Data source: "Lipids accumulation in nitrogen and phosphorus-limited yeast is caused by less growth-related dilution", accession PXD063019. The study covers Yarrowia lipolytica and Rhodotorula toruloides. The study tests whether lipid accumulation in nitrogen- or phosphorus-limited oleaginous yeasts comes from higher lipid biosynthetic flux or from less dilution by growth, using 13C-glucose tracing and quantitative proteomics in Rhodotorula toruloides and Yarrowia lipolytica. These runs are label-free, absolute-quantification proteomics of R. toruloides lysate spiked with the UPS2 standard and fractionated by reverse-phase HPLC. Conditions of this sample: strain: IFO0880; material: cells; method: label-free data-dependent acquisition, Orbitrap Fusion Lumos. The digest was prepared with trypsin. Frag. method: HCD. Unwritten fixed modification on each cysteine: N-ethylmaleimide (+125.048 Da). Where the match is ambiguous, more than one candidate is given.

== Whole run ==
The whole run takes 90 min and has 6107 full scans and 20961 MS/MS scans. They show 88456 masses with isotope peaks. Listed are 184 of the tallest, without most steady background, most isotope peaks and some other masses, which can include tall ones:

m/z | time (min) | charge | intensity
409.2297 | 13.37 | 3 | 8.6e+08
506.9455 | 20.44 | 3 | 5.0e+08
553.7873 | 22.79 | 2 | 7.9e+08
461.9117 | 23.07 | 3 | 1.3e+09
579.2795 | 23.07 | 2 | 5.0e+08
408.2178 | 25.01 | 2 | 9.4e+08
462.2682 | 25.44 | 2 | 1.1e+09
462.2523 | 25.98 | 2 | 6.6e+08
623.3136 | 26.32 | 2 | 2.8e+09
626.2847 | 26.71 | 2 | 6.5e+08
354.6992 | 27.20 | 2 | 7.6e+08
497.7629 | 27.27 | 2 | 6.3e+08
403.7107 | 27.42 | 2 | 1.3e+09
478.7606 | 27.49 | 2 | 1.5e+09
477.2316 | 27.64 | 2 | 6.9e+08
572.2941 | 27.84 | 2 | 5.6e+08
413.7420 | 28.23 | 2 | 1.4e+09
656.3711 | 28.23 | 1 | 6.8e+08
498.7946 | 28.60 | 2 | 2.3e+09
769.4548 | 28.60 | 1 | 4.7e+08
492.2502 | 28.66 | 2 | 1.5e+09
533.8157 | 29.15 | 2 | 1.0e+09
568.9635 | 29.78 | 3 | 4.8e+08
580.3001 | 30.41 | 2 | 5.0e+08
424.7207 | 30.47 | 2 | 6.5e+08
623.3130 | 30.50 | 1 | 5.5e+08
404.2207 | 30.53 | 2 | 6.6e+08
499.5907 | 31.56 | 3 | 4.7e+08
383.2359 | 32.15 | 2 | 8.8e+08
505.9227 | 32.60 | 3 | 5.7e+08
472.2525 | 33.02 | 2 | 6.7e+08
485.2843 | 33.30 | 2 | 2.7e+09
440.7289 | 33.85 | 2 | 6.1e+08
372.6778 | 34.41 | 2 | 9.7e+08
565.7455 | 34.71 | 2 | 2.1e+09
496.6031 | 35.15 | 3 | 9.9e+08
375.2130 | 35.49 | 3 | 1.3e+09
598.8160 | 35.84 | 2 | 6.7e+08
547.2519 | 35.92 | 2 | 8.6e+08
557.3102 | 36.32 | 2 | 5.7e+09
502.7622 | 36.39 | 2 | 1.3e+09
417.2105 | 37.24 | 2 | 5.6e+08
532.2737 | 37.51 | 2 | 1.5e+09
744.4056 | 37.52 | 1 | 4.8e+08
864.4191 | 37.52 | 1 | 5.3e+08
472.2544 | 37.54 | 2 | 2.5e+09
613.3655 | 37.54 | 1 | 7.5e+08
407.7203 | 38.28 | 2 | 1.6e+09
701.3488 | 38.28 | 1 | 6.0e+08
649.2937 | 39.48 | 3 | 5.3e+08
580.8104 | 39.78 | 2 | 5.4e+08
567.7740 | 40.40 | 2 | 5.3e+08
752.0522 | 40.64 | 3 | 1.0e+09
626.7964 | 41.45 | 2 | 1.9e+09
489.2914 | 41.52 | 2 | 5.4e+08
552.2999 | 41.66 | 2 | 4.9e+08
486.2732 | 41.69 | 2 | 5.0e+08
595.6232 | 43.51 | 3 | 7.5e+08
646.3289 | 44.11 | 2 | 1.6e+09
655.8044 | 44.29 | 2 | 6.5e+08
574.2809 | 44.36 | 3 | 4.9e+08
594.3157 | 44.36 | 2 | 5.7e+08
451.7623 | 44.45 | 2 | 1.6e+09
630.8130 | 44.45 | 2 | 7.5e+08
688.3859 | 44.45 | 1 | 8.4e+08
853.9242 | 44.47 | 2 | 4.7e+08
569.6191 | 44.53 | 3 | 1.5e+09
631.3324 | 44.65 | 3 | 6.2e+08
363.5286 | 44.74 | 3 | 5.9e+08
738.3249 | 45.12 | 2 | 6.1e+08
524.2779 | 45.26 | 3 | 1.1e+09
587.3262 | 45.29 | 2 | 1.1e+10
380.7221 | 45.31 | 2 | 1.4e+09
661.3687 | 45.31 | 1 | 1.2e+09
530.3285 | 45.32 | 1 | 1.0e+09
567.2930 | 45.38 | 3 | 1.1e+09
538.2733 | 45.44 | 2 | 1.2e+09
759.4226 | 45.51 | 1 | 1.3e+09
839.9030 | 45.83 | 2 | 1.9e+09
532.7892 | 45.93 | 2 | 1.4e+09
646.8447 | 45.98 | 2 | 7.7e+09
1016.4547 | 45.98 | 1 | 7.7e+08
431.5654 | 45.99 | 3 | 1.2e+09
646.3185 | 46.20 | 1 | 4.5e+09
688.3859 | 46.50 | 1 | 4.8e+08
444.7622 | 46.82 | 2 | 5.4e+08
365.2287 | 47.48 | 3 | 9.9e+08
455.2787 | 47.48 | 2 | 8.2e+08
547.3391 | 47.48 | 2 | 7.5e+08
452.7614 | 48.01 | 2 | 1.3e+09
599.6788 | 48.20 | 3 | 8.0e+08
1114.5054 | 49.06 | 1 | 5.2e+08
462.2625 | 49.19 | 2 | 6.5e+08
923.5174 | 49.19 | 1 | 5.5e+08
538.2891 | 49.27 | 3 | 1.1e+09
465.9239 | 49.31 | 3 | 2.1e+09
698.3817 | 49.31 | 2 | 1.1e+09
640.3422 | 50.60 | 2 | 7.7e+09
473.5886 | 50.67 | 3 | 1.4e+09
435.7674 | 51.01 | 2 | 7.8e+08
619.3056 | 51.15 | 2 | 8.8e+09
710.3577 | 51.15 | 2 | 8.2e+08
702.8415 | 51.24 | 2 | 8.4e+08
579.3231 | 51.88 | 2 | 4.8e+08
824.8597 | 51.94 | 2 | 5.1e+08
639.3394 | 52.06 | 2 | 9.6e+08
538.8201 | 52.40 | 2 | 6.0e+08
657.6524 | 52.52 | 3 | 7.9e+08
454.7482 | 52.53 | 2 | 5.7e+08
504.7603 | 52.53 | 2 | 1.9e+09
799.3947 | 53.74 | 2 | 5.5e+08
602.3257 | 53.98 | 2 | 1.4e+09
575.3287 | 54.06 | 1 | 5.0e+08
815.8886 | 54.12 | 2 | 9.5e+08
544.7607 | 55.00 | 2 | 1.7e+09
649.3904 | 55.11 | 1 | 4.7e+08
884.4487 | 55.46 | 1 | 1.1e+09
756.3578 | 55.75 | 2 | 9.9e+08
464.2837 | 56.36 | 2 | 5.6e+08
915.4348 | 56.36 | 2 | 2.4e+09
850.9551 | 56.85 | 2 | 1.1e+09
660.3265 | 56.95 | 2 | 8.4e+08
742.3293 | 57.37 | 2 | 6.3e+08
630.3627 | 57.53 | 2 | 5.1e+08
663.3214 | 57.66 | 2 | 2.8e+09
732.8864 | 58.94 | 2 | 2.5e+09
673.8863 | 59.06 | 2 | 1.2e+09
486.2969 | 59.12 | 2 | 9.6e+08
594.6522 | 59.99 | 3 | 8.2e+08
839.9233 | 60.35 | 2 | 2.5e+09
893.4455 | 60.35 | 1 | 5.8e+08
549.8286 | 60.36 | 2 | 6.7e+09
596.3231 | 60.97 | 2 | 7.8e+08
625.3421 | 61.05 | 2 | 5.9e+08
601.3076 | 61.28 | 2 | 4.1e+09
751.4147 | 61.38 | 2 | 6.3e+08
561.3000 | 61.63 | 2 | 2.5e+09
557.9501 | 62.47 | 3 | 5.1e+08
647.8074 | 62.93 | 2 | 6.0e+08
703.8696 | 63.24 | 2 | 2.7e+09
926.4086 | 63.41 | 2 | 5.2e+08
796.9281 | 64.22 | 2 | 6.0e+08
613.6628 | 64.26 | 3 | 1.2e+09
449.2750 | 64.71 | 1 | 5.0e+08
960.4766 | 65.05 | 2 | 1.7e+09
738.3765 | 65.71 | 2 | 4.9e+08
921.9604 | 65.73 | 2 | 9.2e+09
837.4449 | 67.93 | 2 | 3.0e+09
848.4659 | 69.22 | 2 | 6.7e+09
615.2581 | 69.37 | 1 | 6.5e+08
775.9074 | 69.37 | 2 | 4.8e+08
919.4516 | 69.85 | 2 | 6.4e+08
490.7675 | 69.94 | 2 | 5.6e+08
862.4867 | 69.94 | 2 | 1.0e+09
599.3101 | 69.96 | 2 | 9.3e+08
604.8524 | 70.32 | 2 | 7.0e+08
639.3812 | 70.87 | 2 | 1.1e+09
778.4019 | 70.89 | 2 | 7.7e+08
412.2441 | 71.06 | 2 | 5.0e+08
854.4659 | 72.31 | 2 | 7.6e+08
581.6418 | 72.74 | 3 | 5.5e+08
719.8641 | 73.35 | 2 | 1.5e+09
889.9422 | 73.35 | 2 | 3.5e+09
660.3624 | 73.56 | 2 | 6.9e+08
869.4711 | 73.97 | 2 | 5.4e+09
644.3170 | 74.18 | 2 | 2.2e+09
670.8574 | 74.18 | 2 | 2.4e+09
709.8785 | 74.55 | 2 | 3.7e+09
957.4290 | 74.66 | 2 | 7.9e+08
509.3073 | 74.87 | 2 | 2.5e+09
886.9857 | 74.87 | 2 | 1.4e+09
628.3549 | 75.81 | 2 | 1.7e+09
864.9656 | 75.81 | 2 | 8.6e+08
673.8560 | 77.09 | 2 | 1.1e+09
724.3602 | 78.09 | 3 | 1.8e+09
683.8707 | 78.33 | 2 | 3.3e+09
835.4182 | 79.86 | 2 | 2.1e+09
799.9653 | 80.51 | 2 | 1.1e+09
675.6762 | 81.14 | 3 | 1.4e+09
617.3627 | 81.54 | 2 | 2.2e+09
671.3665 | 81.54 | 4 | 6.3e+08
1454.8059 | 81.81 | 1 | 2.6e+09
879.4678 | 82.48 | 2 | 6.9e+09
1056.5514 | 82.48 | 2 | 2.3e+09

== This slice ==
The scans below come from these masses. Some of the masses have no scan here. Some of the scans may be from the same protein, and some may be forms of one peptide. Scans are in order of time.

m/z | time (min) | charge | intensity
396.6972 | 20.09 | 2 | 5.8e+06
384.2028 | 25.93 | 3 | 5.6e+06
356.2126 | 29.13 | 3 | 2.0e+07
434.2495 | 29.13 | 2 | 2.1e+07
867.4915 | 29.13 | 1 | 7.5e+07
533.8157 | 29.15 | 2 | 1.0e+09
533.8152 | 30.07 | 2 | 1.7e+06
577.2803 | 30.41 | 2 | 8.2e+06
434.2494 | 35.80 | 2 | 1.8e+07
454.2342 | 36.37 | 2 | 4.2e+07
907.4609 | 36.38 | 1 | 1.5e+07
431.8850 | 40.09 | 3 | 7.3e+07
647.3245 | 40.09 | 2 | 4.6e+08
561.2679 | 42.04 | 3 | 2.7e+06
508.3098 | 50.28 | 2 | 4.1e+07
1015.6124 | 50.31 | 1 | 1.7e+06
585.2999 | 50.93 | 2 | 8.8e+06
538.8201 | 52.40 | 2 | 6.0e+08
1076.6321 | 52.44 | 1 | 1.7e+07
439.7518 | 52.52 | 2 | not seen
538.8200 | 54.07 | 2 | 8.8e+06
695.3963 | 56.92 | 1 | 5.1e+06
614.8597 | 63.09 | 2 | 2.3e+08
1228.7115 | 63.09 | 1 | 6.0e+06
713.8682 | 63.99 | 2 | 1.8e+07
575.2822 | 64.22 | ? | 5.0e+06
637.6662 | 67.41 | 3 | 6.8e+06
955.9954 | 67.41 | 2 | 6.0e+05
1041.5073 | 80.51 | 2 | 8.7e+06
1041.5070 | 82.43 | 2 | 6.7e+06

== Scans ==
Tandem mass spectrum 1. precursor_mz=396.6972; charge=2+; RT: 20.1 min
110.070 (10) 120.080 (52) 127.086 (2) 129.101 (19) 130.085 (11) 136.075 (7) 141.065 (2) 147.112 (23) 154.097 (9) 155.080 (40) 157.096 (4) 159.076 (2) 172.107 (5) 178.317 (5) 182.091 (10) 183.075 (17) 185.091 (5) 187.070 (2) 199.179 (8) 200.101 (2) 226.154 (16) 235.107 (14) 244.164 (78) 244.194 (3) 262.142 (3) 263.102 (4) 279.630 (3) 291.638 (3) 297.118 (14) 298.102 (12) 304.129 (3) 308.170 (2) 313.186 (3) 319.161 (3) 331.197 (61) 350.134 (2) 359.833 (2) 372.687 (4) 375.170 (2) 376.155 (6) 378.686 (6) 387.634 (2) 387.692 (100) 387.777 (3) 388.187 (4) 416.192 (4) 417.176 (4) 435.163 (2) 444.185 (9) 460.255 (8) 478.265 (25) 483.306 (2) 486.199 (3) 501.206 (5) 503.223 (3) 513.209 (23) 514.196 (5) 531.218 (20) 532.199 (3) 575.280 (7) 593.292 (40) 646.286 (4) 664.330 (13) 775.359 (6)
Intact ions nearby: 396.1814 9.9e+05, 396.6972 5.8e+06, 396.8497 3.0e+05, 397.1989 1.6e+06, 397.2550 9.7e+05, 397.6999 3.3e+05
Ranking:
  QADFSPK (almost certain)
From: assimilatory sulfite reductase (NADPH) (FGENESH: predicted gene_1.333, A0A0K3C730)
Peak identities: 147.112 = y1; 244.164 = y2; 331.197 = y3; 478.265 = y4; 593.292 = y5; 664.330 = y6; 200.101 = b2; 646.286 = b6; 129.101 = y1-H2O; 130.085 = y1-NH3; 226.154 = y2-H2O; 313.186 = y3-H2O; 460.255 = y4-H2O; 575.280 = y5-H2O; 182.091 = b2-H2O; 183.075 = b2-NH3; 297.118 = b3-H2O; 298.102 = b3-NH3; 444.185 = b4-H2O; 531.218 = b5-H2O; 532.199 = b5-NH3; 172.107 = a2; 387.692 = prec-H2O++; 388.187 = prec-NH3++; 157.096 = int(SP-CO); 159.076 = int(AD-CO); 185.091 = int(SP); 187.070 = int(AD); 235.107 = int(FS); 263.102 = int(DF); 350.134 = int(DFS); 120.080 = imm. F

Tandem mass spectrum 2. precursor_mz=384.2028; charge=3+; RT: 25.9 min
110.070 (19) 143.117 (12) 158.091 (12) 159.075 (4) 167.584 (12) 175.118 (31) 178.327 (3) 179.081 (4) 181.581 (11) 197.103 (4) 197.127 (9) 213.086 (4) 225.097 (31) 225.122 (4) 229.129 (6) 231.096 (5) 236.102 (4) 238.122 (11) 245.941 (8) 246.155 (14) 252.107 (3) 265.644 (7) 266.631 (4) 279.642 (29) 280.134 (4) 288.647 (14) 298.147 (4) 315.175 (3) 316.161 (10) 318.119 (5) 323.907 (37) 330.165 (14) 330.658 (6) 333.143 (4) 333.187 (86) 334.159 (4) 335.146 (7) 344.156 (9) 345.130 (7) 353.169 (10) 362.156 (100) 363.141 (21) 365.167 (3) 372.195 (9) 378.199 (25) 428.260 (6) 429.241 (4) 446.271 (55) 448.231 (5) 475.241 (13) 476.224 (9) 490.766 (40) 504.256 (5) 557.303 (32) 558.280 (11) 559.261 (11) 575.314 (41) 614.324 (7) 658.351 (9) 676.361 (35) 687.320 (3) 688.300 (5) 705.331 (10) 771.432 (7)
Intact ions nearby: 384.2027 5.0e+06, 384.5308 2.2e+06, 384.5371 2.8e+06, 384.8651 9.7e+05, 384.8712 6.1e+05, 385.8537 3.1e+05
Ranking:
  QNHLT[-18.0106]ELSAR (more likely than not)
From: assimilatory sulfite reductase (NADPH) (FGENESH: predicted gene_1.333, A0A0K3C730), if the peptide is right
Peak identities: 175.118 = y1; 246.155 = y2; 333.187 = y3; 446.271 = y4; 575.314 = y5; 658.351 = y6; 771.432 = y7; 288.647 = b5++; 705.331 = b6; 353.169 = b6++; 158.091 = y1-NH3; 229.129 = y2-NH3; 315.175 = y3-H2O; 316.161 = y3-NH3; 428.260 = y4-H2O; 429.241 = y4-NH3; 557.303 = y5-H2O; 225.097 = b2-H2O; 362.156 = b3-H2O; 363.141 = b3-NH3; 181.581 = b3-H2O++; 475.241 = b4-H2O; 476.224 = b4-NH3; 238.122 = b4-H2O++; 558.280 = b5-H2O; 559.261 = b5-NH3; 279.642 = b5-H2O++; 280.134 = b5-NH3++; 687.320 = b6-H2O; 688.300 = b6-NH3; 378.199 = prec-H2O+++; 159.075 = int(SA); 197.127 = int(LT[-18.0106]); 213.086 = int(T[-18.0106]E); 252.107 = int(NH); 330.165 = int(ELS); 448.231 = int(NHLT[-18.0106]); 110.070 = imm. H

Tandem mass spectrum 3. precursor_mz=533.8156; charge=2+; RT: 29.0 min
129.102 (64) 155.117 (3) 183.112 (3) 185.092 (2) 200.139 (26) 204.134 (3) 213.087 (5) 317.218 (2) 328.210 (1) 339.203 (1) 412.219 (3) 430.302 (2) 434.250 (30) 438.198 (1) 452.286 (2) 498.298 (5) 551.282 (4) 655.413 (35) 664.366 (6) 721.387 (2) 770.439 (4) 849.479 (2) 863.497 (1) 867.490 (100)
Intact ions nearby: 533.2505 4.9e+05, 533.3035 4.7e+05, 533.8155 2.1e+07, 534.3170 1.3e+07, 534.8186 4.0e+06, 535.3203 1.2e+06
Ranking:
  AKPDPQLLGK (almost certain)
From: MBF1 domain containing protein (Rt10032_c24g6721, A0A511KT35)
Peak identities: 204.134 = y2; 317.218 = y3; 430.302 = y4; 655.413 = y6; 328.210 = y6++; 770.439 = y7; 867.490 = y8; 434.250 = y8++; 498.298 = y9++; 200.139 = b2; 412.219 = b4; 863.497 = b8; 129.102 = y1-H2O; 849.479 = y8-H2O; 183.112 = b2-NH3; 185.092 = int(PD-CO); 213.087 = int(PD); 339.203 = int(PQL); 438.198 = int(PDPQ); 452.286 = int(PQLL); 551.282 = int(PDPQL); 664.366 = int(PDPQLL)

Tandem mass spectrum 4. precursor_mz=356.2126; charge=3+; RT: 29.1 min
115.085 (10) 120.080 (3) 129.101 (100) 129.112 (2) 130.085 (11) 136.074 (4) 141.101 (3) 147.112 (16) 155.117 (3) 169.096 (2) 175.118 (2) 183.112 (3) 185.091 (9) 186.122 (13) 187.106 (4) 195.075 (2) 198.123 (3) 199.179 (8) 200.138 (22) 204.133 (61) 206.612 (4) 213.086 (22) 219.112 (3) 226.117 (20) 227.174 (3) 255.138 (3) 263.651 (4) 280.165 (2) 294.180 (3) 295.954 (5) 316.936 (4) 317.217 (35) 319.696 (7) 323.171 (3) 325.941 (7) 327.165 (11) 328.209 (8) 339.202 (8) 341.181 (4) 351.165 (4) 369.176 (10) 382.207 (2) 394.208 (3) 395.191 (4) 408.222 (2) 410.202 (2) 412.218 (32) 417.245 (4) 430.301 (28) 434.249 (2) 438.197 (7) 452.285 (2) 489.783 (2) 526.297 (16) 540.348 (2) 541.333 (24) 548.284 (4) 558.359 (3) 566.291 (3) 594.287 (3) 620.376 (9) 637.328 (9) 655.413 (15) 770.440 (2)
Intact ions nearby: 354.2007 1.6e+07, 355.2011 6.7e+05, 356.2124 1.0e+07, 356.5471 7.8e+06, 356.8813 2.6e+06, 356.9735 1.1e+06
Same neutral mass as scan 3, at another charge and at about the same time. The peaks in common include that scan's b4, y2, y3, y4, y6, y6++, y7 and y8++.
Ranking:
  AKPDPQLLGK (almost certain)
From: MBF1 domain containing protein (Rt10032_c24g6721, A0A511KT35)
Peak identities: 147.112 = y1; 204.133 = y2; 317.217 = y3; 430.301 = y4; 558.359 = y5; 655.413 = y6; 328.209 = y6++; 770.440 = y7; 434.249 = y8++; 200.138 = b2; 412.218 = b4; 206.612 = b4++; 255.138 = b5++; 637.328 = b6; 129.101 = y1-H2O; 130.085 = y1-NH3; 186.122 = y2-H2O; 187.106 = y2-NH3; 541.333 = y5-NH3; 319.696 = y6-NH3++; 489.783 = y9-NH3++; 183.112 = b2-NH3; 280.165 = b3-NH3; 394.208 = b4-H2O; 395.191 = b4-NH3; 185.091 = int(PD-CO); 198.123 = int(PQ-CO); 199.179 = int(LL-CO); 213.086 = int(PD); 226.117 = int(PQ); 227.174 = int(LL); 339.202 = int(PQL); 341.181 = int(KPD); 438.197 = int(PDPQ); 452.285 = int(PQLL)

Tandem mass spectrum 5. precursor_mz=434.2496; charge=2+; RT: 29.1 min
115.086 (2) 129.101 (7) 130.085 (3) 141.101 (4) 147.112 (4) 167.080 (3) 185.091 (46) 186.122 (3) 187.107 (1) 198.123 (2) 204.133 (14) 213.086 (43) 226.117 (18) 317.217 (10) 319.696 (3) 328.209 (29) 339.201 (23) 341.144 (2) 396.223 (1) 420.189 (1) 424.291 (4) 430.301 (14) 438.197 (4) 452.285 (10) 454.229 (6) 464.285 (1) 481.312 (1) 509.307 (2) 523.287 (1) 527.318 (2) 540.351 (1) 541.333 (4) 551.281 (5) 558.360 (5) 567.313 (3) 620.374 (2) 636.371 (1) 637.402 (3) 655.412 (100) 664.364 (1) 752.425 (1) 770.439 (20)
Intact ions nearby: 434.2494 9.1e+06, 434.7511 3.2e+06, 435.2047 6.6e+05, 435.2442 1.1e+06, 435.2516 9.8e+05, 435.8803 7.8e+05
Against scan 4, the neutral mass is about 199.13 Da lighter. Shared peaks include scan 4's y1, y2, y3, y4, y5, y6, y6++ and y7. Moved by the same mass: that scan's b4 to 213.086 (b2 here), b6 to 438.197 (b4 here).
Ranking:
  PDPQLLGK (almost certain)
From: MBF1 domain containing protein (Rt10032_c24g6721, A0A511KT35)
Peak identities: 147.112 = y1; 204.133 = y2; 317.217 = y3; 430.301 = y4; 558.360 = y5; 655.412 = y6; 328.209 = y6++; 770.439 = y7; 213.086 = b2; 438.197 = b4; 551.281 = b5; 664.364 = b6; 129.101 = y1-H2O; 130.085 = y1-NH3; 186.122 = y2-H2O; 187.107 = y2-NH3; 541.333 = y5-NH3; 319.696 = y6-NH3++; 752.425 = y7-H2O; 420.189 = b4-H2O; 185.091 = a2; 523.287 = a5; 636.371 = a6; 198.123 = int(PQ-CO); 226.117 = int(PQ); 339.201 = int(PQL); 341.144 = int(DPQ); 452.285 = int(PQLL); 454.229 = int(DPQL); 509.307 = int(PQLLG)

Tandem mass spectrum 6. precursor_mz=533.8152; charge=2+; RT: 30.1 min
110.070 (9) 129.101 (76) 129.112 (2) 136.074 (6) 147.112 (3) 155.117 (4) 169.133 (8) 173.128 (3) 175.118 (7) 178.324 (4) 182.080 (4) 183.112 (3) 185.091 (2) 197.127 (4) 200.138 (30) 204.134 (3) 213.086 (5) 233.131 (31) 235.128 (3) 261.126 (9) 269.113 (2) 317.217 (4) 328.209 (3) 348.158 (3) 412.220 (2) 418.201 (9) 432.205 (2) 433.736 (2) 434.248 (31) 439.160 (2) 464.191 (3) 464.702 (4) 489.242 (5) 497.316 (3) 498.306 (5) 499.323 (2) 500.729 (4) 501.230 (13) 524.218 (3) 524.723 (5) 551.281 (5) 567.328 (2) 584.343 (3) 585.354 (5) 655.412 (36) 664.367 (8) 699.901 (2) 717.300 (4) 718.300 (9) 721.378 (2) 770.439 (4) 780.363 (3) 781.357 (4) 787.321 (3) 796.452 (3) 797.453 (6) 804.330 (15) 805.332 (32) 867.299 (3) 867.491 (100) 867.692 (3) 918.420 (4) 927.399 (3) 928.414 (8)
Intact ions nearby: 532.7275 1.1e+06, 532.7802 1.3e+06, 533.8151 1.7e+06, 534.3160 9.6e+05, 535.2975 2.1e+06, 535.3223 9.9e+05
Same neutral mass as scan 4, at another charge. Recurring here: that scan's b4, y1, y2, y3, y6, y6++, y7 and y8++.
Ranking:
  AKPDPQLLGK (almost certain)
From: MBF1 domain containing protein (Rt10032_c24g6721, A0A511KT35)
Peak identities: 147.112 = y1; 204.134 = y2; 317.217 = y3; 655.412 = y6; 328.209 = y6++; 770.439 = y7; 867.491 = y8; 434.248 = y8++; 498.306 = y9++; 200.138 = b2; 412.220 = b4; 129.101 = y1-H2O; 183.112 = b2-NH3; 551.281 = int(PDPQL); 664.367 = int(PDPQLL)

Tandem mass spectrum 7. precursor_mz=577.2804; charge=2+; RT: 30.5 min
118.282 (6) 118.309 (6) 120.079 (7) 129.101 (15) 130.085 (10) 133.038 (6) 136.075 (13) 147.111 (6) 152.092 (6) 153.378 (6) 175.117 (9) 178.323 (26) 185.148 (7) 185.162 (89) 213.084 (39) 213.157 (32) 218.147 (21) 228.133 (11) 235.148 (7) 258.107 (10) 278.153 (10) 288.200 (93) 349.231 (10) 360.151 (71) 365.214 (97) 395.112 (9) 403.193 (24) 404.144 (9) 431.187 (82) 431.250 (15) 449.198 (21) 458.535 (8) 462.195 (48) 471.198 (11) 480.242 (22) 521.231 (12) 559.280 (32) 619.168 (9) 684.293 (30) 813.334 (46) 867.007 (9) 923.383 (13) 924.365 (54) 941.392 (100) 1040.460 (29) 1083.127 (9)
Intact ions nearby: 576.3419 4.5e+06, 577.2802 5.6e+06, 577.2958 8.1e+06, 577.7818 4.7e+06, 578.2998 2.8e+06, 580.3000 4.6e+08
Ranking:
  IVQEYENMK (almost certain)
From: MBF1 domain containing protein (Rt10032_c24g6721, A0A511KT35)
Peak identities: 147.111 = y1; 278.153 = y2; 521.231 = y4; 684.293 = y5; 813.334 = y6; 941.392 = y7; 471.198 = y7++; 1040.460 = y8; 213.157 = b2; 129.101 = y1-H2O; 130.085 = y1-NH3; 923.383 = y7-H2O; 924.365 = y7-NH3; 462.195 = y7-H2O++; 185.162 = a2; 228.133 = int(VQ); 258.107 = int(QE); 136.075 = imm. Y

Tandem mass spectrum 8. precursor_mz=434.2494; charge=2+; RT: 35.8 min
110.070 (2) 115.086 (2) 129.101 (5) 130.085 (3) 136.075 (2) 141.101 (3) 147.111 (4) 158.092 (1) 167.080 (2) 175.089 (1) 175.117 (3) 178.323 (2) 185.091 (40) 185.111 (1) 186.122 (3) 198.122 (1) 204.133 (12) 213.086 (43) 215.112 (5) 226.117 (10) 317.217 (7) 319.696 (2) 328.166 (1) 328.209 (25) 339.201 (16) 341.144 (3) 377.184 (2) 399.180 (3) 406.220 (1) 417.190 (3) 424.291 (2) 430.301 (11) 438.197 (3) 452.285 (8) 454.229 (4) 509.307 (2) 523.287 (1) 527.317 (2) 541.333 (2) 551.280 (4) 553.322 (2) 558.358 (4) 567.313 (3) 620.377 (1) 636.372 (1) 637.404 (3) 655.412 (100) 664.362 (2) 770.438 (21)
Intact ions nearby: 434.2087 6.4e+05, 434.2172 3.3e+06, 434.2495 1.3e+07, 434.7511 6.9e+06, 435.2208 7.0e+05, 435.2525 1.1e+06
The same precursor as scan 5, but 7 min later. Shared peaks include that scan's y1, y2, y3, y4, y5, y6, y6++ and y7.
Ranking:
  PDPQLLGK (almost certain)
From: MBF1 domain containing protein (Rt10032_c24g6721, A0A511KT35)
Peak identities: 147.111 = y1; 204.133 = y2; 317.217 = y3; 430.301 = y4; 558.358 = y5; 655.412 = y6; 328.209 = y6++; 770.438 = y7; 213.086 = b2; 438.197 = b4; 551.280 = b5; 664.362 = b6; 129.101 = y1-H2O; 130.085 = y1-NH3; 186.122 = y2-H2O; 541.333 = y5-NH3; 319.696 = y6-NH3++; 185.091 = a2; 523.287 = a5; 636.372 = a6; 198.122 = int(PQ-CO); 226.117 = int(PQ); 339.201 = int(PQL); 341.144 = int(DPQ); 452.285 = int(PQLL); 454.229 = int(DPQL); 509.307 = int(PQLLG)

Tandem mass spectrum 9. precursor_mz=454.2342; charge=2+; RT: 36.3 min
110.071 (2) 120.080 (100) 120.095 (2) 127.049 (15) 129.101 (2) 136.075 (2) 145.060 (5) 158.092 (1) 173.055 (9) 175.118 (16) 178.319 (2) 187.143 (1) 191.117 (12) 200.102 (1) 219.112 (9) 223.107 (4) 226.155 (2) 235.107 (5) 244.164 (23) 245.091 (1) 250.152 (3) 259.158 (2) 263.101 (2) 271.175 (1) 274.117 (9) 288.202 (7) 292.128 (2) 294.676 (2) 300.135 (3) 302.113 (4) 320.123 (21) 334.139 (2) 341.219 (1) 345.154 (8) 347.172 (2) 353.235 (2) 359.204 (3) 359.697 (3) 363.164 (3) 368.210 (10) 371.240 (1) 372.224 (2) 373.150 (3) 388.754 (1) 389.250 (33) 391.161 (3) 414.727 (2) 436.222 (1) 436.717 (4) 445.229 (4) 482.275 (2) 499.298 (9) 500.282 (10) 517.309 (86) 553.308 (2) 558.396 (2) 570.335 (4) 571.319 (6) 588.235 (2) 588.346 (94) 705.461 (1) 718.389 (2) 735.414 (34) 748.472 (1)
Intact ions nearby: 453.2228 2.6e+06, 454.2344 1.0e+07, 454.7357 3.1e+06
Ranking:
  GDFAQTLR (almost certain)
From: assimilatory sulfite reductase (NADPH) (FGENESH: predicted gene_1.333, A0A0K3C730)
Peak identities: 175.118 = y1; 288.202 = y2; 389.250 = y3; 517.309 = y4; 259.158 = y4++; 588.346 = y5; 294.676 = y5++; 735.414 = y6; 368.210 = y6++; 173.055 = b2; 320.123 = b3; 391.161 = b4; 158.092 = y1-NH3; 271.175 = y2-NH3; 371.240 = y3-H2O; 372.224 = y3-NH3; 499.298 = y4-H2O; 500.282 = y4-NH3; 250.152 = y4-H2O++; 570.335 = y5-H2O; 571.319 = y5-NH3; 718.389 = y6-NH3; 359.204 = y6-H2O++; 359.697 = y6-NH3++; 302.113 = b3-H2O; 373.150 = b4-H2O; 145.060 = a2; 292.128 = a3; 363.164 = a4; 445.229 = prec-H2O++; 191.117 = int(FA-CO); 200.102 = int(AQ); 219.112 = int(FA); 235.107 = int(DF-CO); 263.101 = int(DF); 334.139 = int(DFA); 347.172 = int(FAQ); 120.080 = imm. F

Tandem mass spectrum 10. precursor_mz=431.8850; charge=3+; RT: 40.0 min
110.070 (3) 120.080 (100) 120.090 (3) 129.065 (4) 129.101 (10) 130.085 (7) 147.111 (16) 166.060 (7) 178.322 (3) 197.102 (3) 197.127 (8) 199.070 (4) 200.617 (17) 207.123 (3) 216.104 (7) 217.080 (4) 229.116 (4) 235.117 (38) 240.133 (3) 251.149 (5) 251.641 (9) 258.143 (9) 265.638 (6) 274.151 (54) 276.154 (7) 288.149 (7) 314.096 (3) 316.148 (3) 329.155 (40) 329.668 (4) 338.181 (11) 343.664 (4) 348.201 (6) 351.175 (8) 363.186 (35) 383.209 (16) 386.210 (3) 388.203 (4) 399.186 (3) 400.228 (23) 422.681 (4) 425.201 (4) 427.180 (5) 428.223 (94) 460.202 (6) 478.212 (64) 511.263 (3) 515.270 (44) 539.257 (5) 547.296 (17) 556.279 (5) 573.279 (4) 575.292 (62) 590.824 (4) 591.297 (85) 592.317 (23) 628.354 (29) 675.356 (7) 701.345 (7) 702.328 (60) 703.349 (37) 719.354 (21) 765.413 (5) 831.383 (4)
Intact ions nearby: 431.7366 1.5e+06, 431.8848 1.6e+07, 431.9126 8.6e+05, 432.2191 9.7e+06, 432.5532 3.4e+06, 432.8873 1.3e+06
Ranking:
  GRDVFQLDSEK (almost certain)
From: assimilatory sulfite reductase (NADPH) (FGENESH: predicted gene_1.333, A0A0K3C730)
Peak identities: 147.111 = y1; 276.154 = y2; 363.186 = y3; 478.212 = y4; 591.297 = y5; 719.354 = y6; 329.155 = b3; 428.223 = b4; 575.292 = b5; 288.149 = b5++; 703.349 = b6; 129.101 = y1-H2O; 130.085 = y1-NH3; 258.143 = y2-H2O; 460.202 = y4-H2O; 701.345 = y6-H2O; 702.328 = y6-NH3; 351.175 = y6-H2O++; 425.201 = y7-NH3++; 197.102 = b2-NH3; 343.664 = b6-NH3++; 400.228 = a4; 547.296 = a5; 675.356 = a6; 199.070 = int(SE-H2O); 217.080 = int(SE); 229.116 = int(LD); 316.148 = int(LDS); 120.080 = imm. F

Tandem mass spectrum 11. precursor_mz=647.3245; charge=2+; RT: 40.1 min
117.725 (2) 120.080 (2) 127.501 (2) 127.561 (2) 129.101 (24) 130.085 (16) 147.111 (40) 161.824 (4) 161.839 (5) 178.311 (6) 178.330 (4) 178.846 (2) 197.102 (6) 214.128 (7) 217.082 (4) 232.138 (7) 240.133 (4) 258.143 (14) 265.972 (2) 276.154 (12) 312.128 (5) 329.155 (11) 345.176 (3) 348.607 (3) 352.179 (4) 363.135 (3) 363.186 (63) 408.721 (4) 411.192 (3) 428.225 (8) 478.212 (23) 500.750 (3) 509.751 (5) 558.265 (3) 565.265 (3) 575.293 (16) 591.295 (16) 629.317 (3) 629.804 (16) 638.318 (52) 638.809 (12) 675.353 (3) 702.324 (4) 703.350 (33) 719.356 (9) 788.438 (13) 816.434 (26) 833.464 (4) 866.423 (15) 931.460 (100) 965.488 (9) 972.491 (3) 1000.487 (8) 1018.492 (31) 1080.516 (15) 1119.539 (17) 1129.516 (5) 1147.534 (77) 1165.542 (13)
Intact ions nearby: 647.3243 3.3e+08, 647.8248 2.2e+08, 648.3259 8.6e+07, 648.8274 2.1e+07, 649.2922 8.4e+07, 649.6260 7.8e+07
Same neutral mass as scan 10, at another charge and at about the same time. Shared peaks include scan 10's b5, b6, y1, y2, y3, y4, y5 and y6.
Ranking:
  GRDVFQLDSEK (almost certain)
From: assimilatory sulfite reductase (NADPH) (FGENESH: predicted gene_1.333, A0A0K3C730)
Peak identities: 147.111 = y1; 276.154 = y2; 363.186 = y3; 478.212 = y4; 591.295 = y5; 719.356 = y6; 866.423 = y7; 965.488 = y8; 1080.516 = y9; 214.128 = b2; 329.155 = b3; 428.225 = b4; 575.293 = b5; 703.350 = b6; 352.179 = b6++; 816.434 = b7; 408.721 = b7++; 931.460 = b8; 1018.492 = b9; 509.751 = b9++; 1147.534 = b10; 129.101 = y1-H2O; 130.085 = y1-NH3; 258.143 = y2-H2O; 345.176 = y3-H2O; 702.324 = y6-NH3; 197.102 = b2-NH3; 312.128 = b3-NH3; 411.192 = b4-NH3; 558.265 = b5-NH3; 1000.487 = b9-H2O; 500.750 = b9-H2O++; 1129.516 = b10-H2O; 565.265 = b10-H2O++; 675.353 = a6; 788.438 = a7; 1119.539 = a10; 638.318 = prec-H2O++; 638.809 = prec-NH3++; 217.082 = int(SE); 120.080 = imm. F

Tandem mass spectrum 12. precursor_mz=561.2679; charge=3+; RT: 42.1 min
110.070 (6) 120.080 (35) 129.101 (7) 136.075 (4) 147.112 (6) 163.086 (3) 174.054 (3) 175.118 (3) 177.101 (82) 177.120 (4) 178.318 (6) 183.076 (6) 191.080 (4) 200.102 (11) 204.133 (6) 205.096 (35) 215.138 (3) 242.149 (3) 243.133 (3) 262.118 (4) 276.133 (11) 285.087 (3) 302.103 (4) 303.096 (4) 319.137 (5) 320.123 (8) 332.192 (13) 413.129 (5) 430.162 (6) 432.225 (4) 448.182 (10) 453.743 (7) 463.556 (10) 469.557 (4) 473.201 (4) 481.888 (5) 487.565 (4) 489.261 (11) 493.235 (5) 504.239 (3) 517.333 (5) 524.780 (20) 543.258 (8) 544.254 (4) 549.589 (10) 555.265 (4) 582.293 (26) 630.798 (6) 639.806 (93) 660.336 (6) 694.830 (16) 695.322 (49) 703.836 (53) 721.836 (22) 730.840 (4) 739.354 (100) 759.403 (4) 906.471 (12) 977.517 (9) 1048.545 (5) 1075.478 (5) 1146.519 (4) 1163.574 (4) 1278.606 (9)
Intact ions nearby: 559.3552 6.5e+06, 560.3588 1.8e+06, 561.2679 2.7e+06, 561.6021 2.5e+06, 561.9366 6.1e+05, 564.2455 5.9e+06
Ranking:
  GFAQDDAAFVRGDGAGK (almost certain)
From: assimilatory sulfite reductase (NADPH) (FGENESH: predicted gene_1.333, A0A0K3C730)
Peak identities: 147.112 = y1; 204.133 = y2; 332.192 = y4; 504.239 = y6; 660.336 = y7; 759.403 = y8; 906.471 = y9; 453.743 = y9++; 977.517 = y10; 489.261 = y10++; 1048.545 = y11; 524.780 = y11++; 1163.574 = y12; 582.293 = y12++; 1278.606 = y13; 639.806 = y13++; 703.836 = y14++; 469.557 = y14+++; 739.354 = y15++; 493.235 = y15+++; 205.096 = b2; 276.133 = b3; 129.101 = y1-H2O; 630.798 = y13-H2O++; 694.830 = y14-H2O++; 695.322 = b14-H2O++; 730.840 = b15-H2O++; 177.101 = a2; 555.265 = prec-H2O+++; 200.102 = int(AQ); 120.080 = imm. F

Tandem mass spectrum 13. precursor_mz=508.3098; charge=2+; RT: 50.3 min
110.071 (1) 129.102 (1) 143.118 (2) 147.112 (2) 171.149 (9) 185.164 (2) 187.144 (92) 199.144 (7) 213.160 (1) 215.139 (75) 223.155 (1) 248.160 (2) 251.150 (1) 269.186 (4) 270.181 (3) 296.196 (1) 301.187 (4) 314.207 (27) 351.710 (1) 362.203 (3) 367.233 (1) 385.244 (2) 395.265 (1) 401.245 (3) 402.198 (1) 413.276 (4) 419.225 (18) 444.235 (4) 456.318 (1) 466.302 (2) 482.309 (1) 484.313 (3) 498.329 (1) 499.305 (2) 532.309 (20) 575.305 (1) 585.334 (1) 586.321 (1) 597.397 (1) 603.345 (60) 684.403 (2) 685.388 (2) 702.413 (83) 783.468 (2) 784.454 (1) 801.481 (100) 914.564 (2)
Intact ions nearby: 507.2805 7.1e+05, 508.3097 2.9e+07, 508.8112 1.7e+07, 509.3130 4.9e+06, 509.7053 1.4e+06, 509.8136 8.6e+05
Ranking:
  TLVVALGNTK (almost certain)
From: assimilatory sulfite reductase (NADPH) (FGENESH: predicted gene_1.333, A0A0K3C730)
Peak identities: 147.112 = y1; 248.160 = y2; 362.203 = y3; 419.225 = y4; 532.309 = y5; 603.345 = y6; 702.413 = y7; 351.710 = y7++; 801.481 = y8; 401.245 = y8++; 914.564 = y9; 215.139 = b2; 314.207 = b3; 413.276 = b4; 484.313 = b5; 597.397 = b6; 129.102 = y1-H2O; 402.198 = y4-NH3; 585.334 = y6-H2O; 586.321 = y6-NH3; 684.403 = y7-H2O; 685.388 = y7-NH3; 783.468 = y8-H2O; 784.454 = y8-NH3; 296.196 = b3-H2O; 395.265 = b4-H2O; 466.302 = b5-H2O; 187.144 = a2; 456.318 = a5; 499.305 = prec-H2O++; 171.149 = int(VV-CO); 185.164 = int(LV-CO); 199.144 = int(VV); 213.160 = int(LV); 270.181 = int(VVA)

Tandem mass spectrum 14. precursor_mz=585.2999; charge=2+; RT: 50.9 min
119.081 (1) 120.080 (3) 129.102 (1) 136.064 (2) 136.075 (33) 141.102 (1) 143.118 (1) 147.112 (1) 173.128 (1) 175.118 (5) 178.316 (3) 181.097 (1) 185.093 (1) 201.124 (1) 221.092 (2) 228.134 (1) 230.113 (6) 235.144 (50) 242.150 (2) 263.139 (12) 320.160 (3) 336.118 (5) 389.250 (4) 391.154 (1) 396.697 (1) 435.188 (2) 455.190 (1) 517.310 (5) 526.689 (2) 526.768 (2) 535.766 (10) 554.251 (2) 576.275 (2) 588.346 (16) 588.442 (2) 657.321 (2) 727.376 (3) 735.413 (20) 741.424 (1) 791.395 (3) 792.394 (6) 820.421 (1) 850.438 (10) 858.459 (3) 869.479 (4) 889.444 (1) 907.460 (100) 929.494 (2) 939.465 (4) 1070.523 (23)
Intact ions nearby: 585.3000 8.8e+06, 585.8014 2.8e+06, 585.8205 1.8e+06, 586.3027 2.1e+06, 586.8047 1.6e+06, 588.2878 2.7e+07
Relative to scan 9, this peptide measures about 262.13 Da heavier. Shared peaks include that scan's y1, y3, y4, y5 and y6. Shifted by that mass: scan 9's b2 to 435.188 (b4 here).
Ranking:
  VYGDFAQTLR (almost certain)
From: assimilatory sulfite reductase (NADPH) (FGENESH: predicted gene_1.333, A0A0K3C730)
Peak identities: 175.118 = y1; 389.250 = y3; 517.310 = y4; 588.346 = y5; 735.413 = y6; 850.438 = y7; 907.460 = y8; 1070.523 = y9; 535.766 = y9++; 263.139 = b2; 320.160 = b3; 435.188 = b4; 889.444 = y8-H2O; 235.144 = a2; 221.092 = int(YG); 230.113 = int(QT); 336.118 = int(YGD); 120.080 = imm. F; 136.075 = imm. Y

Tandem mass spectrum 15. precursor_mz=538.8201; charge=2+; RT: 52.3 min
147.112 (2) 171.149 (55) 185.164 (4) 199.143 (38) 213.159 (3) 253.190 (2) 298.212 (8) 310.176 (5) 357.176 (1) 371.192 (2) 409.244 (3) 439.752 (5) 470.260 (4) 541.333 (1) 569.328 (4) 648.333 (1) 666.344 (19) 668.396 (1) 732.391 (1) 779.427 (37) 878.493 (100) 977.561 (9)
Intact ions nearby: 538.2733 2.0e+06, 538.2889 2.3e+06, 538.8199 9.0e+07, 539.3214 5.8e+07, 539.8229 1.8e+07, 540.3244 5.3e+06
Ranking:
  VVVLEQVYK (almost certain)
From: assimilatory sulfite reductase (NADPH) (FGENESH: predicted gene_1.333, A0A0K3C730)
Peak identities: 147.112 = y1; 310.176 = y2; 409.244 = y3; 666.344 = y5; 779.427 = y6; 878.493 = y7; 439.752 = y7++; 977.561 = y8; 199.143 = b2; 298.212 = b3; 668.396 = b6; 648.333 = y5-H2O; 171.149 = a2; 185.164 = int(VL-CO); 213.159 = int(VL); 357.176 = int(EQV); 371.192 = int(LEQ); 470.260 = int(VLEQ)

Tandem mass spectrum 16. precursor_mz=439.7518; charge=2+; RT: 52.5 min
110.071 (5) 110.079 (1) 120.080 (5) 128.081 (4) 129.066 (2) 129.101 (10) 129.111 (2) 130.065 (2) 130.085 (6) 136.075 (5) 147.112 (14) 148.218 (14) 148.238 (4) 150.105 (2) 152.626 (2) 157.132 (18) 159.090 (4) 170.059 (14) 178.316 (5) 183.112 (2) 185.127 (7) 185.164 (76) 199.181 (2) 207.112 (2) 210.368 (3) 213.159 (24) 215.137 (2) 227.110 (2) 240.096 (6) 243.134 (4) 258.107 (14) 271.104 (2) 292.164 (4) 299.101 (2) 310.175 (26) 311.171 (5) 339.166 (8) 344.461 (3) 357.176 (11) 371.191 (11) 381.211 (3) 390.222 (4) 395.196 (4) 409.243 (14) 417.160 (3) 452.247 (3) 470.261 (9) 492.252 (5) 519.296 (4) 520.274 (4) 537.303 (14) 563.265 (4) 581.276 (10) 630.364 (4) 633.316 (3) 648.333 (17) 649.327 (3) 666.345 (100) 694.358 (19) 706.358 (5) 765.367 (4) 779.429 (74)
Against scan 15, the neutral mass is about 198.14 Da lighter. Shared peaks include scan 15's y1, y2, y3, y5 and y6. Shifted by that mass: that scan's b6 to 470.261 (b4 here).
Ranking:
  VLEQVYK (almost certain)
From: assimilatory sulfite reductase (NADPH) (FGENESH: predicted gene_1.333, A0A0K3C730)
Peak identities: 147.112 = y1; 310.175 = y2; 409.243 = y3; 537.303 = y4; 666.345 = y5; 779.429 = y6; 390.222 = y6++; 213.159 = b2; 470.261 = b4; 129.101 = y1-H2O; 130.085 = y1-NH3; 292.164 = y2-H2O; 520.274 = y4-NH3; 648.333 = y5-H2O; 381.211 = y6-H2O++; 452.247 = b4-H2O; 185.164 = a2; 215.137 = int(LE-CO); 240.096 = int(EQ-H2O); 243.134 = int(LE); 258.107 = int(EQ); 339.166 = int(EQV-H2O); 357.176 = int(EQV); 371.191 = int(LEQ); 136.075 = imm. Y

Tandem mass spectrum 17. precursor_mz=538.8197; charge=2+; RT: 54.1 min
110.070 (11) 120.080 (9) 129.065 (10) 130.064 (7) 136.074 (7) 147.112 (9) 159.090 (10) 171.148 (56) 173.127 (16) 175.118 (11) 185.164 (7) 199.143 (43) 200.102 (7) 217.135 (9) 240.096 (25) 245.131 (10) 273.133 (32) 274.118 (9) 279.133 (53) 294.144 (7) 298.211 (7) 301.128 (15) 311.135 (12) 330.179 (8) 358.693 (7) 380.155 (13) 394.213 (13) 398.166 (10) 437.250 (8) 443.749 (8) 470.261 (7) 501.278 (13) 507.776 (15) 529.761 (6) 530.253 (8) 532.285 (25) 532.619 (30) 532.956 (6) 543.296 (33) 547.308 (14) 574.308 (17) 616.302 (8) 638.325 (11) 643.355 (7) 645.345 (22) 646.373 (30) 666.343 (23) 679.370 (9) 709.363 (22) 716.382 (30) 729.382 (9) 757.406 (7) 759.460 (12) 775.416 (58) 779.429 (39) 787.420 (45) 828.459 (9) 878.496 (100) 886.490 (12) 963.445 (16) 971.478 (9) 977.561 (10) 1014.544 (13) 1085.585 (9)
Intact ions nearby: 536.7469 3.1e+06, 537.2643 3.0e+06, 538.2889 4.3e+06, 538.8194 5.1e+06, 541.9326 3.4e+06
The same precursor as scan 15, but 2 min later. The peaks in common include scan 15's b2, b3, y1, y5, y6, y7 and y8.
Ranking:
  VVVLEQVYK (highly likely)
From: assimilatory sulfite reductase (NADPH) (FGENESH: predicted gene_1.333, A0A0K3C730)
Peak identities: 147.112 = y1; 666.343 = y5; 779.429 = y6; 878.496 = y7; 977.561 = y8; 199.143 = b2; 298.211 = b3; 171.148 = a2; 470.261 = int(VLEQ); 136.074 = imm. Y
Probable co-eluting peptide: FTVLDPTGAR, 2+, precursor 538.79. Ions: 175.118 = y1; 501.278 = y5; 616.302 = y6; 729.382 = y7; 828.459 = y8

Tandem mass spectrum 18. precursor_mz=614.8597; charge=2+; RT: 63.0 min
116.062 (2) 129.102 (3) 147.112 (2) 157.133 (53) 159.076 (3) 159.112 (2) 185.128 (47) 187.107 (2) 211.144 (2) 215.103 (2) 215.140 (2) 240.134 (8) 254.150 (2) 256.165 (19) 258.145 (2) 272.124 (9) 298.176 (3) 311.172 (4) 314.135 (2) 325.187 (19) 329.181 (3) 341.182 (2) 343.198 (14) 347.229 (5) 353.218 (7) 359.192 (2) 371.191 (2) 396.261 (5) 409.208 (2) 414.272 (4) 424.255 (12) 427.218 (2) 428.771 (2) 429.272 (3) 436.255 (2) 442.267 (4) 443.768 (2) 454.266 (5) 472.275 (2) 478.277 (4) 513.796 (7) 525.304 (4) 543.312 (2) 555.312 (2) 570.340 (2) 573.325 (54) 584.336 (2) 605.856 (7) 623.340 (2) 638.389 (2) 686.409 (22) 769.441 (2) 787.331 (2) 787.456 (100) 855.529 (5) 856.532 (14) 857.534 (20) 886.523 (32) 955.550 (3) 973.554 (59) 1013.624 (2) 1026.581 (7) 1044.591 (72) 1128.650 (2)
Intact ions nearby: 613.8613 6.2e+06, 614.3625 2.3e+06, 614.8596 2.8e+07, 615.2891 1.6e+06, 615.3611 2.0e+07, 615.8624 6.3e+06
Ranking:
  ALASVTLPESLK (almost certain)
From: assimilatory sulfite reductase (NADPH) (FGENESH: predicted gene_1.333, A0A0K3C730)
Peak identities: 147.112 = y1; 347.229 = y3; 573.325 = y5; 686.409 = y6; 787.456 = y7; 886.523 = y8; 443.768 = y8++; 973.554 = y9; 1044.591 = y10; 185.128 = b2; 256.165 = b3; 343.198 = b4; 442.267 = b5; 543.312 = b6; 129.102 = y1-H2O; 555.312 = y5-H2O; 769.441 = y7-H2O; 955.550 = y9-H2O; 478.277 = y9-H2O++; 1026.581 = y10-H2O; 513.796 = y10-H2O++; 570.340 = y11-H2O++; 325.187 = b4-H2O; 424.255 = b5-H2O; 525.304 = b6-H2O; 638.389 = b7-H2O; 157.133 = a2; 414.272 = a5; 605.856 = prec-H2O++; 159.076 = int(AS); 159.112 = int(SV-CO); 187.107 = int(SV); 211.144 = int(LP); 215.140 = int(TL); 240.134 = int(ASV-H2O); 258.145 = int(ASV); 314.135 = int(PES); 359.192 = int(ASVT); 427.218 = int(LPES)

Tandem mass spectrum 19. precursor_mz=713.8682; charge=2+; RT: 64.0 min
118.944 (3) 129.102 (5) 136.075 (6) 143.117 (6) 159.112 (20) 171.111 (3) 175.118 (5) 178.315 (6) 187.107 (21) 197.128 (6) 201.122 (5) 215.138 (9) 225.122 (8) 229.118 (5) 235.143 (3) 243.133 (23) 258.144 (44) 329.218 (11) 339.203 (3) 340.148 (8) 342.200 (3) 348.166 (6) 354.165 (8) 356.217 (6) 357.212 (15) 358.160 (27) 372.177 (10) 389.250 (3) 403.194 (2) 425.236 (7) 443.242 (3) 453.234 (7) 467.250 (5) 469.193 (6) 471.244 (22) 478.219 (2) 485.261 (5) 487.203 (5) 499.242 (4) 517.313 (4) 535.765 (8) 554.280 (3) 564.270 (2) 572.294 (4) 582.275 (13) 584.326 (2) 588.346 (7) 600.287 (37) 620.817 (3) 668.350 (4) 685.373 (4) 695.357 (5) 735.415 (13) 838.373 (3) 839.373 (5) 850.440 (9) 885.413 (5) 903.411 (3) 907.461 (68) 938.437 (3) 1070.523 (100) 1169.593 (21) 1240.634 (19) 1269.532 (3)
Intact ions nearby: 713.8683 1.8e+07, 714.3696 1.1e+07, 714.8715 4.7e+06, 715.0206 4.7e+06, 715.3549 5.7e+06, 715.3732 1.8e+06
Relative to scan 14, this peptide measures about 257.14 Da heavier. Recurring here: scan 14's y3, y4, y5, y6, y7, y8, y9 and y9++.
Ranking:
  SVAVYGDFAQTLR (almost certain)
From: assimilatory sulfite reductase (NADPH) (FGENESH: predicted gene_1.333, A0A0K3C730)
Peak identities: 175.118 = y1; 389.250 = y3; 517.313 = y4; 588.346 = y5; 735.415 = y6; 850.440 = y7; 907.461 = y8; 1070.523 = y9; 535.765 = y9++; 1169.593 = y10; 1240.634 = y11; 620.817 = y11++; 187.107 = b2; 258.144 = b3; 357.212 = b4; 339.203 = b4-H2O; 159.112 = a2; 329.218 = a4; 143.117 = int(VA-CO); 171.111 = int(VA); 197.128 = int(TL-H2O); 215.138 = int(TL); 136.075 = imm. Y

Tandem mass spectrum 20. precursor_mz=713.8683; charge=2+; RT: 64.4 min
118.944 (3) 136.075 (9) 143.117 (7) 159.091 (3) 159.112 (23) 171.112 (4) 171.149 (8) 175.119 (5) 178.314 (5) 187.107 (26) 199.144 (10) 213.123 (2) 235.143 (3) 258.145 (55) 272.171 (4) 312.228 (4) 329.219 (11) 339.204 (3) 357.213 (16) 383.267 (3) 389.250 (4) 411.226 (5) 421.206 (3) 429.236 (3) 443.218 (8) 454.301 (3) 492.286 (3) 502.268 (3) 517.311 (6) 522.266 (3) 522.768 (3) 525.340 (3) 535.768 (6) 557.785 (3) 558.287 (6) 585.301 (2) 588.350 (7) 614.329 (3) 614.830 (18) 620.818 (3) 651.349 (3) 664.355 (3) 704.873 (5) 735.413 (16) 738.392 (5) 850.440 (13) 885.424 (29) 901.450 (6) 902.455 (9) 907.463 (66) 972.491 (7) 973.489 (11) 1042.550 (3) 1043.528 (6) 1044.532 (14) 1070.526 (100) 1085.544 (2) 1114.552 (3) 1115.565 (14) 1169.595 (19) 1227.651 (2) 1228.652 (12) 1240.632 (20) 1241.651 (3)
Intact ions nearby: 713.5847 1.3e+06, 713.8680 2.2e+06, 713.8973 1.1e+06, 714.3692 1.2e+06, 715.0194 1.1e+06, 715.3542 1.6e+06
Same precursor as scan 19 and at about the same time. The peaks in common include that scan's y6, y7, y8, y9, y9++, y10, y11 and y11++.
Ranking:
  SVAVYGDFAQTLR (almost certain)
From: assimilatory sulfite reductase (NADPH) (FGENESH: predicted gene_1.333, A0A0K3C730)
Peak identities: 175.119 = y1; 389.250 = y3; 517.311 = y4; 588.350 = y5; 735.413 = y6; 850.440 = y7; 907.463 = y8; 1070.526 = y9; 535.768 = y9++; 1169.595 = y10; 585.301 = y10++; 1240.632 = y11; 620.818 = y11++; 187.107 = b2; 258.145 = b3; 357.213 = b4; 339.204 = b4-H2O; 502.268 = b5-H2O; 159.112 = a2; 329.219 = a4; 143.117 = int(VA-CO); 171.112 = int(VA); 136.075 = imm. Y

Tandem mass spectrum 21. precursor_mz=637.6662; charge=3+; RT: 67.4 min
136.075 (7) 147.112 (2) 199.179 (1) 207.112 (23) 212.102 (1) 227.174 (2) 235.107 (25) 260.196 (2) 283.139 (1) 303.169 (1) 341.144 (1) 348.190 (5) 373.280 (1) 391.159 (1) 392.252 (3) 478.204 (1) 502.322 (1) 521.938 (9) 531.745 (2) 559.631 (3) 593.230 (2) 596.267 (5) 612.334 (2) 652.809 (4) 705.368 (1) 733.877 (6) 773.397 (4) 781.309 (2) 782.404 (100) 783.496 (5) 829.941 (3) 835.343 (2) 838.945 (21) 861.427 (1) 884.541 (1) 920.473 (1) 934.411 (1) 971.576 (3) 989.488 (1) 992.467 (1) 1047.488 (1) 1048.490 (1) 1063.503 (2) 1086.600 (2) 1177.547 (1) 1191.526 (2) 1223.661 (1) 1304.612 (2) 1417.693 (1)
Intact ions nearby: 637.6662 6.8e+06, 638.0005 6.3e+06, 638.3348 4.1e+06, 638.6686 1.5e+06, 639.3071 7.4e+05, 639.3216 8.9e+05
Ranking:
  AYLPGGEHDSTPALELLK (almost certain)
From: assimilatory sulfite reductase (NADPH) (FGENESH: predicted gene_1.333, A0A0K3C730)
Peak identities: 147.112 = y1; 260.196 = y2; 373.280 = y3; 502.322 = y4; 783.496 = y7; 392.252 = y7++; 884.541 = y8; 971.576 = y9; 1086.600 = y10; 1223.661 = y11; 612.334 = y11++; 705.368 = y13++; 733.877 = y14++; 782.404 = y15++; 521.938 = y15+++; 838.945 = y16++; 559.631 = y16+++; 920.473 = y17++; 235.107 = b2; 348.190 = b3; 773.397 = y15-H2O++; 829.941 = y16-H2O++; 207.112 = a2; 199.179 = int(LL-CO); 212.102 = int(PGG); 227.174 = int(LL); 341.144 = int(PGGE); 478.204 = int(PGGEH); 593.230 = int(PGGEHD); 136.075 = imm. Y

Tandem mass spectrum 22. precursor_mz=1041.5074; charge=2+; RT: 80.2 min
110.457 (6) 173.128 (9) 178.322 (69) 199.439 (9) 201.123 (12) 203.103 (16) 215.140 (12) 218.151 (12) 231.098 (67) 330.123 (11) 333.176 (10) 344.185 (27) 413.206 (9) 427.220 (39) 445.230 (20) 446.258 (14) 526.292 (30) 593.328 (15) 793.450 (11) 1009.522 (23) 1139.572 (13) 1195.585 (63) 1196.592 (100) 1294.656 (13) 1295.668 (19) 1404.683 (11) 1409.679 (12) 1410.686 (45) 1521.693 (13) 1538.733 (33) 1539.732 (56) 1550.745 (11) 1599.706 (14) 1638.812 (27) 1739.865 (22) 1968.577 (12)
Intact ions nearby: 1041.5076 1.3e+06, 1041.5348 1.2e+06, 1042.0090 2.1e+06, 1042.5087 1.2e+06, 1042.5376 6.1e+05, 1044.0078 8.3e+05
Ranking:
  TEITVEDVGETDSLFLDAK (almost certain)
From: RuvB-like helicase (FGENESH: predicted gene_1.26, A0A0K3C6S2)
Peak identities: 218.151 = y2; 333.176 = y3; 446.258 = y4; 593.328 = y5; 793.450 = y7; 1009.522 = y9; 1195.585 = y11; 1294.656 = y12; 1409.679 = y13; 1538.733 = y14; 231.098 = b2; 344.185 = b3; 445.230 = b4; 201.123 = y2-NH3; 1521.693 = y14-NH3; 427.220 = b4-H2O; 526.292 = b5-H2O; 203.103 = a2; 215.140 = int(IT); 1295.668 = y12 isotope; 1539.732 = y14 isotope

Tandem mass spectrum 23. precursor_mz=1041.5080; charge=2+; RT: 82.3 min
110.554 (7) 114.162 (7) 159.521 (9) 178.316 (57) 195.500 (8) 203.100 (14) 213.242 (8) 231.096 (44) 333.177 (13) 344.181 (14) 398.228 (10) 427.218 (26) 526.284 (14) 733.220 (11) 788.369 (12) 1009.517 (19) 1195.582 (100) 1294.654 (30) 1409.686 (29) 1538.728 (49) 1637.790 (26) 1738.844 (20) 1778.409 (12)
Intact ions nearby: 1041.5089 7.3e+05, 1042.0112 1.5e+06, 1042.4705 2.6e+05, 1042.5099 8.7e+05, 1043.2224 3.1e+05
The same precursor as scan 22, but 2 min later. Shared peaks include that scan's b2, b3, y3, y9, y11, y12, y13 and y14.
Ranking:
  TEITVEDVGETDSLFLDAK (almost certain)
From: RuvB-like helicase (FGENESH: predicted gene_1.26, A0A0K3C6S2)
Peak identities: 333.177 = y3; 1009.517 = y9; 1195.582 = y11; 1294.654 = y12; 1409.686 = y13; 1538.728 = y14; 1637.790 = y15; 1738.844 = y16; 231.096 = b2; 344.181 = b3; 788.369 = b7; 427.218 = b4-H2O; 526.284 = b5-H2O; 203.100 = a2

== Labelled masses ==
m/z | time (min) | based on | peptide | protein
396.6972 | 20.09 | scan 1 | QADFSPK | assimilatory sulfite reductase (NADPH) (A0A0K3C730)
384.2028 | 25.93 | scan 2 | QNHLT[-18.0106]ELSAR (uncertain) | assimilatory sulfite reductase (NADPH) (A0A0K3C730), if the peptide is right
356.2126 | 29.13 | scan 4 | AKPDPQLLGK | MBF1 domain containing protein (A0A511KT35)
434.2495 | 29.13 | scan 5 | PDPQLLGK | MBF1 domain containing protein (A0A511KT35)
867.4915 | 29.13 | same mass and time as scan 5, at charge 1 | PDPQLLGK | MBF1 domain containing protein (A0A511KT35)
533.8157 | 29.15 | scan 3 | AKPDPQLLGK | MBF1 domain containing protein (A0A511KT35)
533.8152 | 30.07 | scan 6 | AKPDPQLLGK | MBF1 domain containing protein (A0A511KT35)
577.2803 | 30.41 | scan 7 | IVQEYENMK | MBF1 domain containing protein (A0A511KT35)
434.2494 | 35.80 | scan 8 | PDPQLLGK | MBF1 domain containing protein (A0A511KT35)
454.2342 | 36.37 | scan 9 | GDFAQTLR | assimilatory sulfite reductase (NADPH) (A0A0K3C730)
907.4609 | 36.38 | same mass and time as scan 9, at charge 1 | GDFAQTLR | assimilatory sulfite reductase (NADPH) (A0A0K3C730)
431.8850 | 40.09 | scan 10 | GRDVFQLDSEK | assimilatory sulfite reductase (NADPH) (A0A0K3C730)
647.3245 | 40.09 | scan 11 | GRDVFQLDSEK | assimilatory sulfite reductase (NADPH) (A0A0K3C730)
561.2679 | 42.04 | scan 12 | GFAQDDAAFVRGDGAGK | assimilatory sulfite reductase (NADPH) (A0A0K3C730)
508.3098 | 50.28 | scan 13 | TLVVALGNTK | assimilatory sulfite reductase (NADPH) (A0A0K3C730)
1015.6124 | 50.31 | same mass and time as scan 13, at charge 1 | TLVVALGNTK | assimilatory sulfite reductase (NADPH) (A0A0K3C730)
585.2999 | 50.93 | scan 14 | VYGDFAQTLR | assimilatory sulfite reductase (NADPH) (A0A0K3C730)
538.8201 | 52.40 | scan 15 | VVVLEQVYK | assimilatory sulfite reductase (NADPH) (A0A0K3C730)
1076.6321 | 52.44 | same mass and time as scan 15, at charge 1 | VVVLEQVYK | assimilatory sulfite reductase (NADPH) (A0A0K3C730)
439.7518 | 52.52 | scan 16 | VLEQVYK | assimilatory sulfite reductase (NADPH) (A0A0K3C730)
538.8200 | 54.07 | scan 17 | VVVLEQVYK | assimilatory sulfite reductase (NADPH) (A0A0K3C730)
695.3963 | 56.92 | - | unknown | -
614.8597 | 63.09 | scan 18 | ALASVTLPESLK | assimilatory sulfite reductase (NADPH) (A0A0K3C730)
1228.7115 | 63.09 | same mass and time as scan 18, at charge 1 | ALASVTLPESLK | assimilatory sulfite reductase (NADPH) (A0A0K3C730)
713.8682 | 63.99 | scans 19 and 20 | SVAVYGDFAQTLR | assimilatory sulfite reductase (NADPH) (A0A0K3C730)
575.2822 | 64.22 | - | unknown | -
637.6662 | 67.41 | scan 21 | AYLPGGEHDSTPALELLK | assimilatory sulfite reductase (NADPH) (A0A0K3C730)
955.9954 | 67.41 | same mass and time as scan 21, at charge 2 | AYLPGGEHDSTPALELLK | assimilatory sulfite reductase (NADPH) (A0A0K3C730)
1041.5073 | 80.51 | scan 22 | TEITVEDVGETDSLFLDAK | RuvB-like helicase (A0A0K3C6S2)
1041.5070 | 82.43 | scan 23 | TEITVEDVGETDSLFLDAK | RuvB-like helicase (A0A0K3C6S2)

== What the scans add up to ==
- Scans 1, 9, 10, 11, 12, 13, 14, 15, 16, 17, 18, 19, 20 and 21: 11 peptides of assimilatory sulfite reductase (NADPH) (FGENESH: predicted gene_1.333, A0A0K3C730). These scans cover residues 328-344, 395-404, 441-449, 618-636, 704-716, 732-749 and 773-783 of its 1573 residues. Scan 2 may belong here too.
- Scans 3, 4, 5, 6, 7 and 8: 3 peptides of MBF1 domain containing protein (Rt10032_c24g6721, A0A511KT35). These scans cover residues 131-149 of its 173 residues.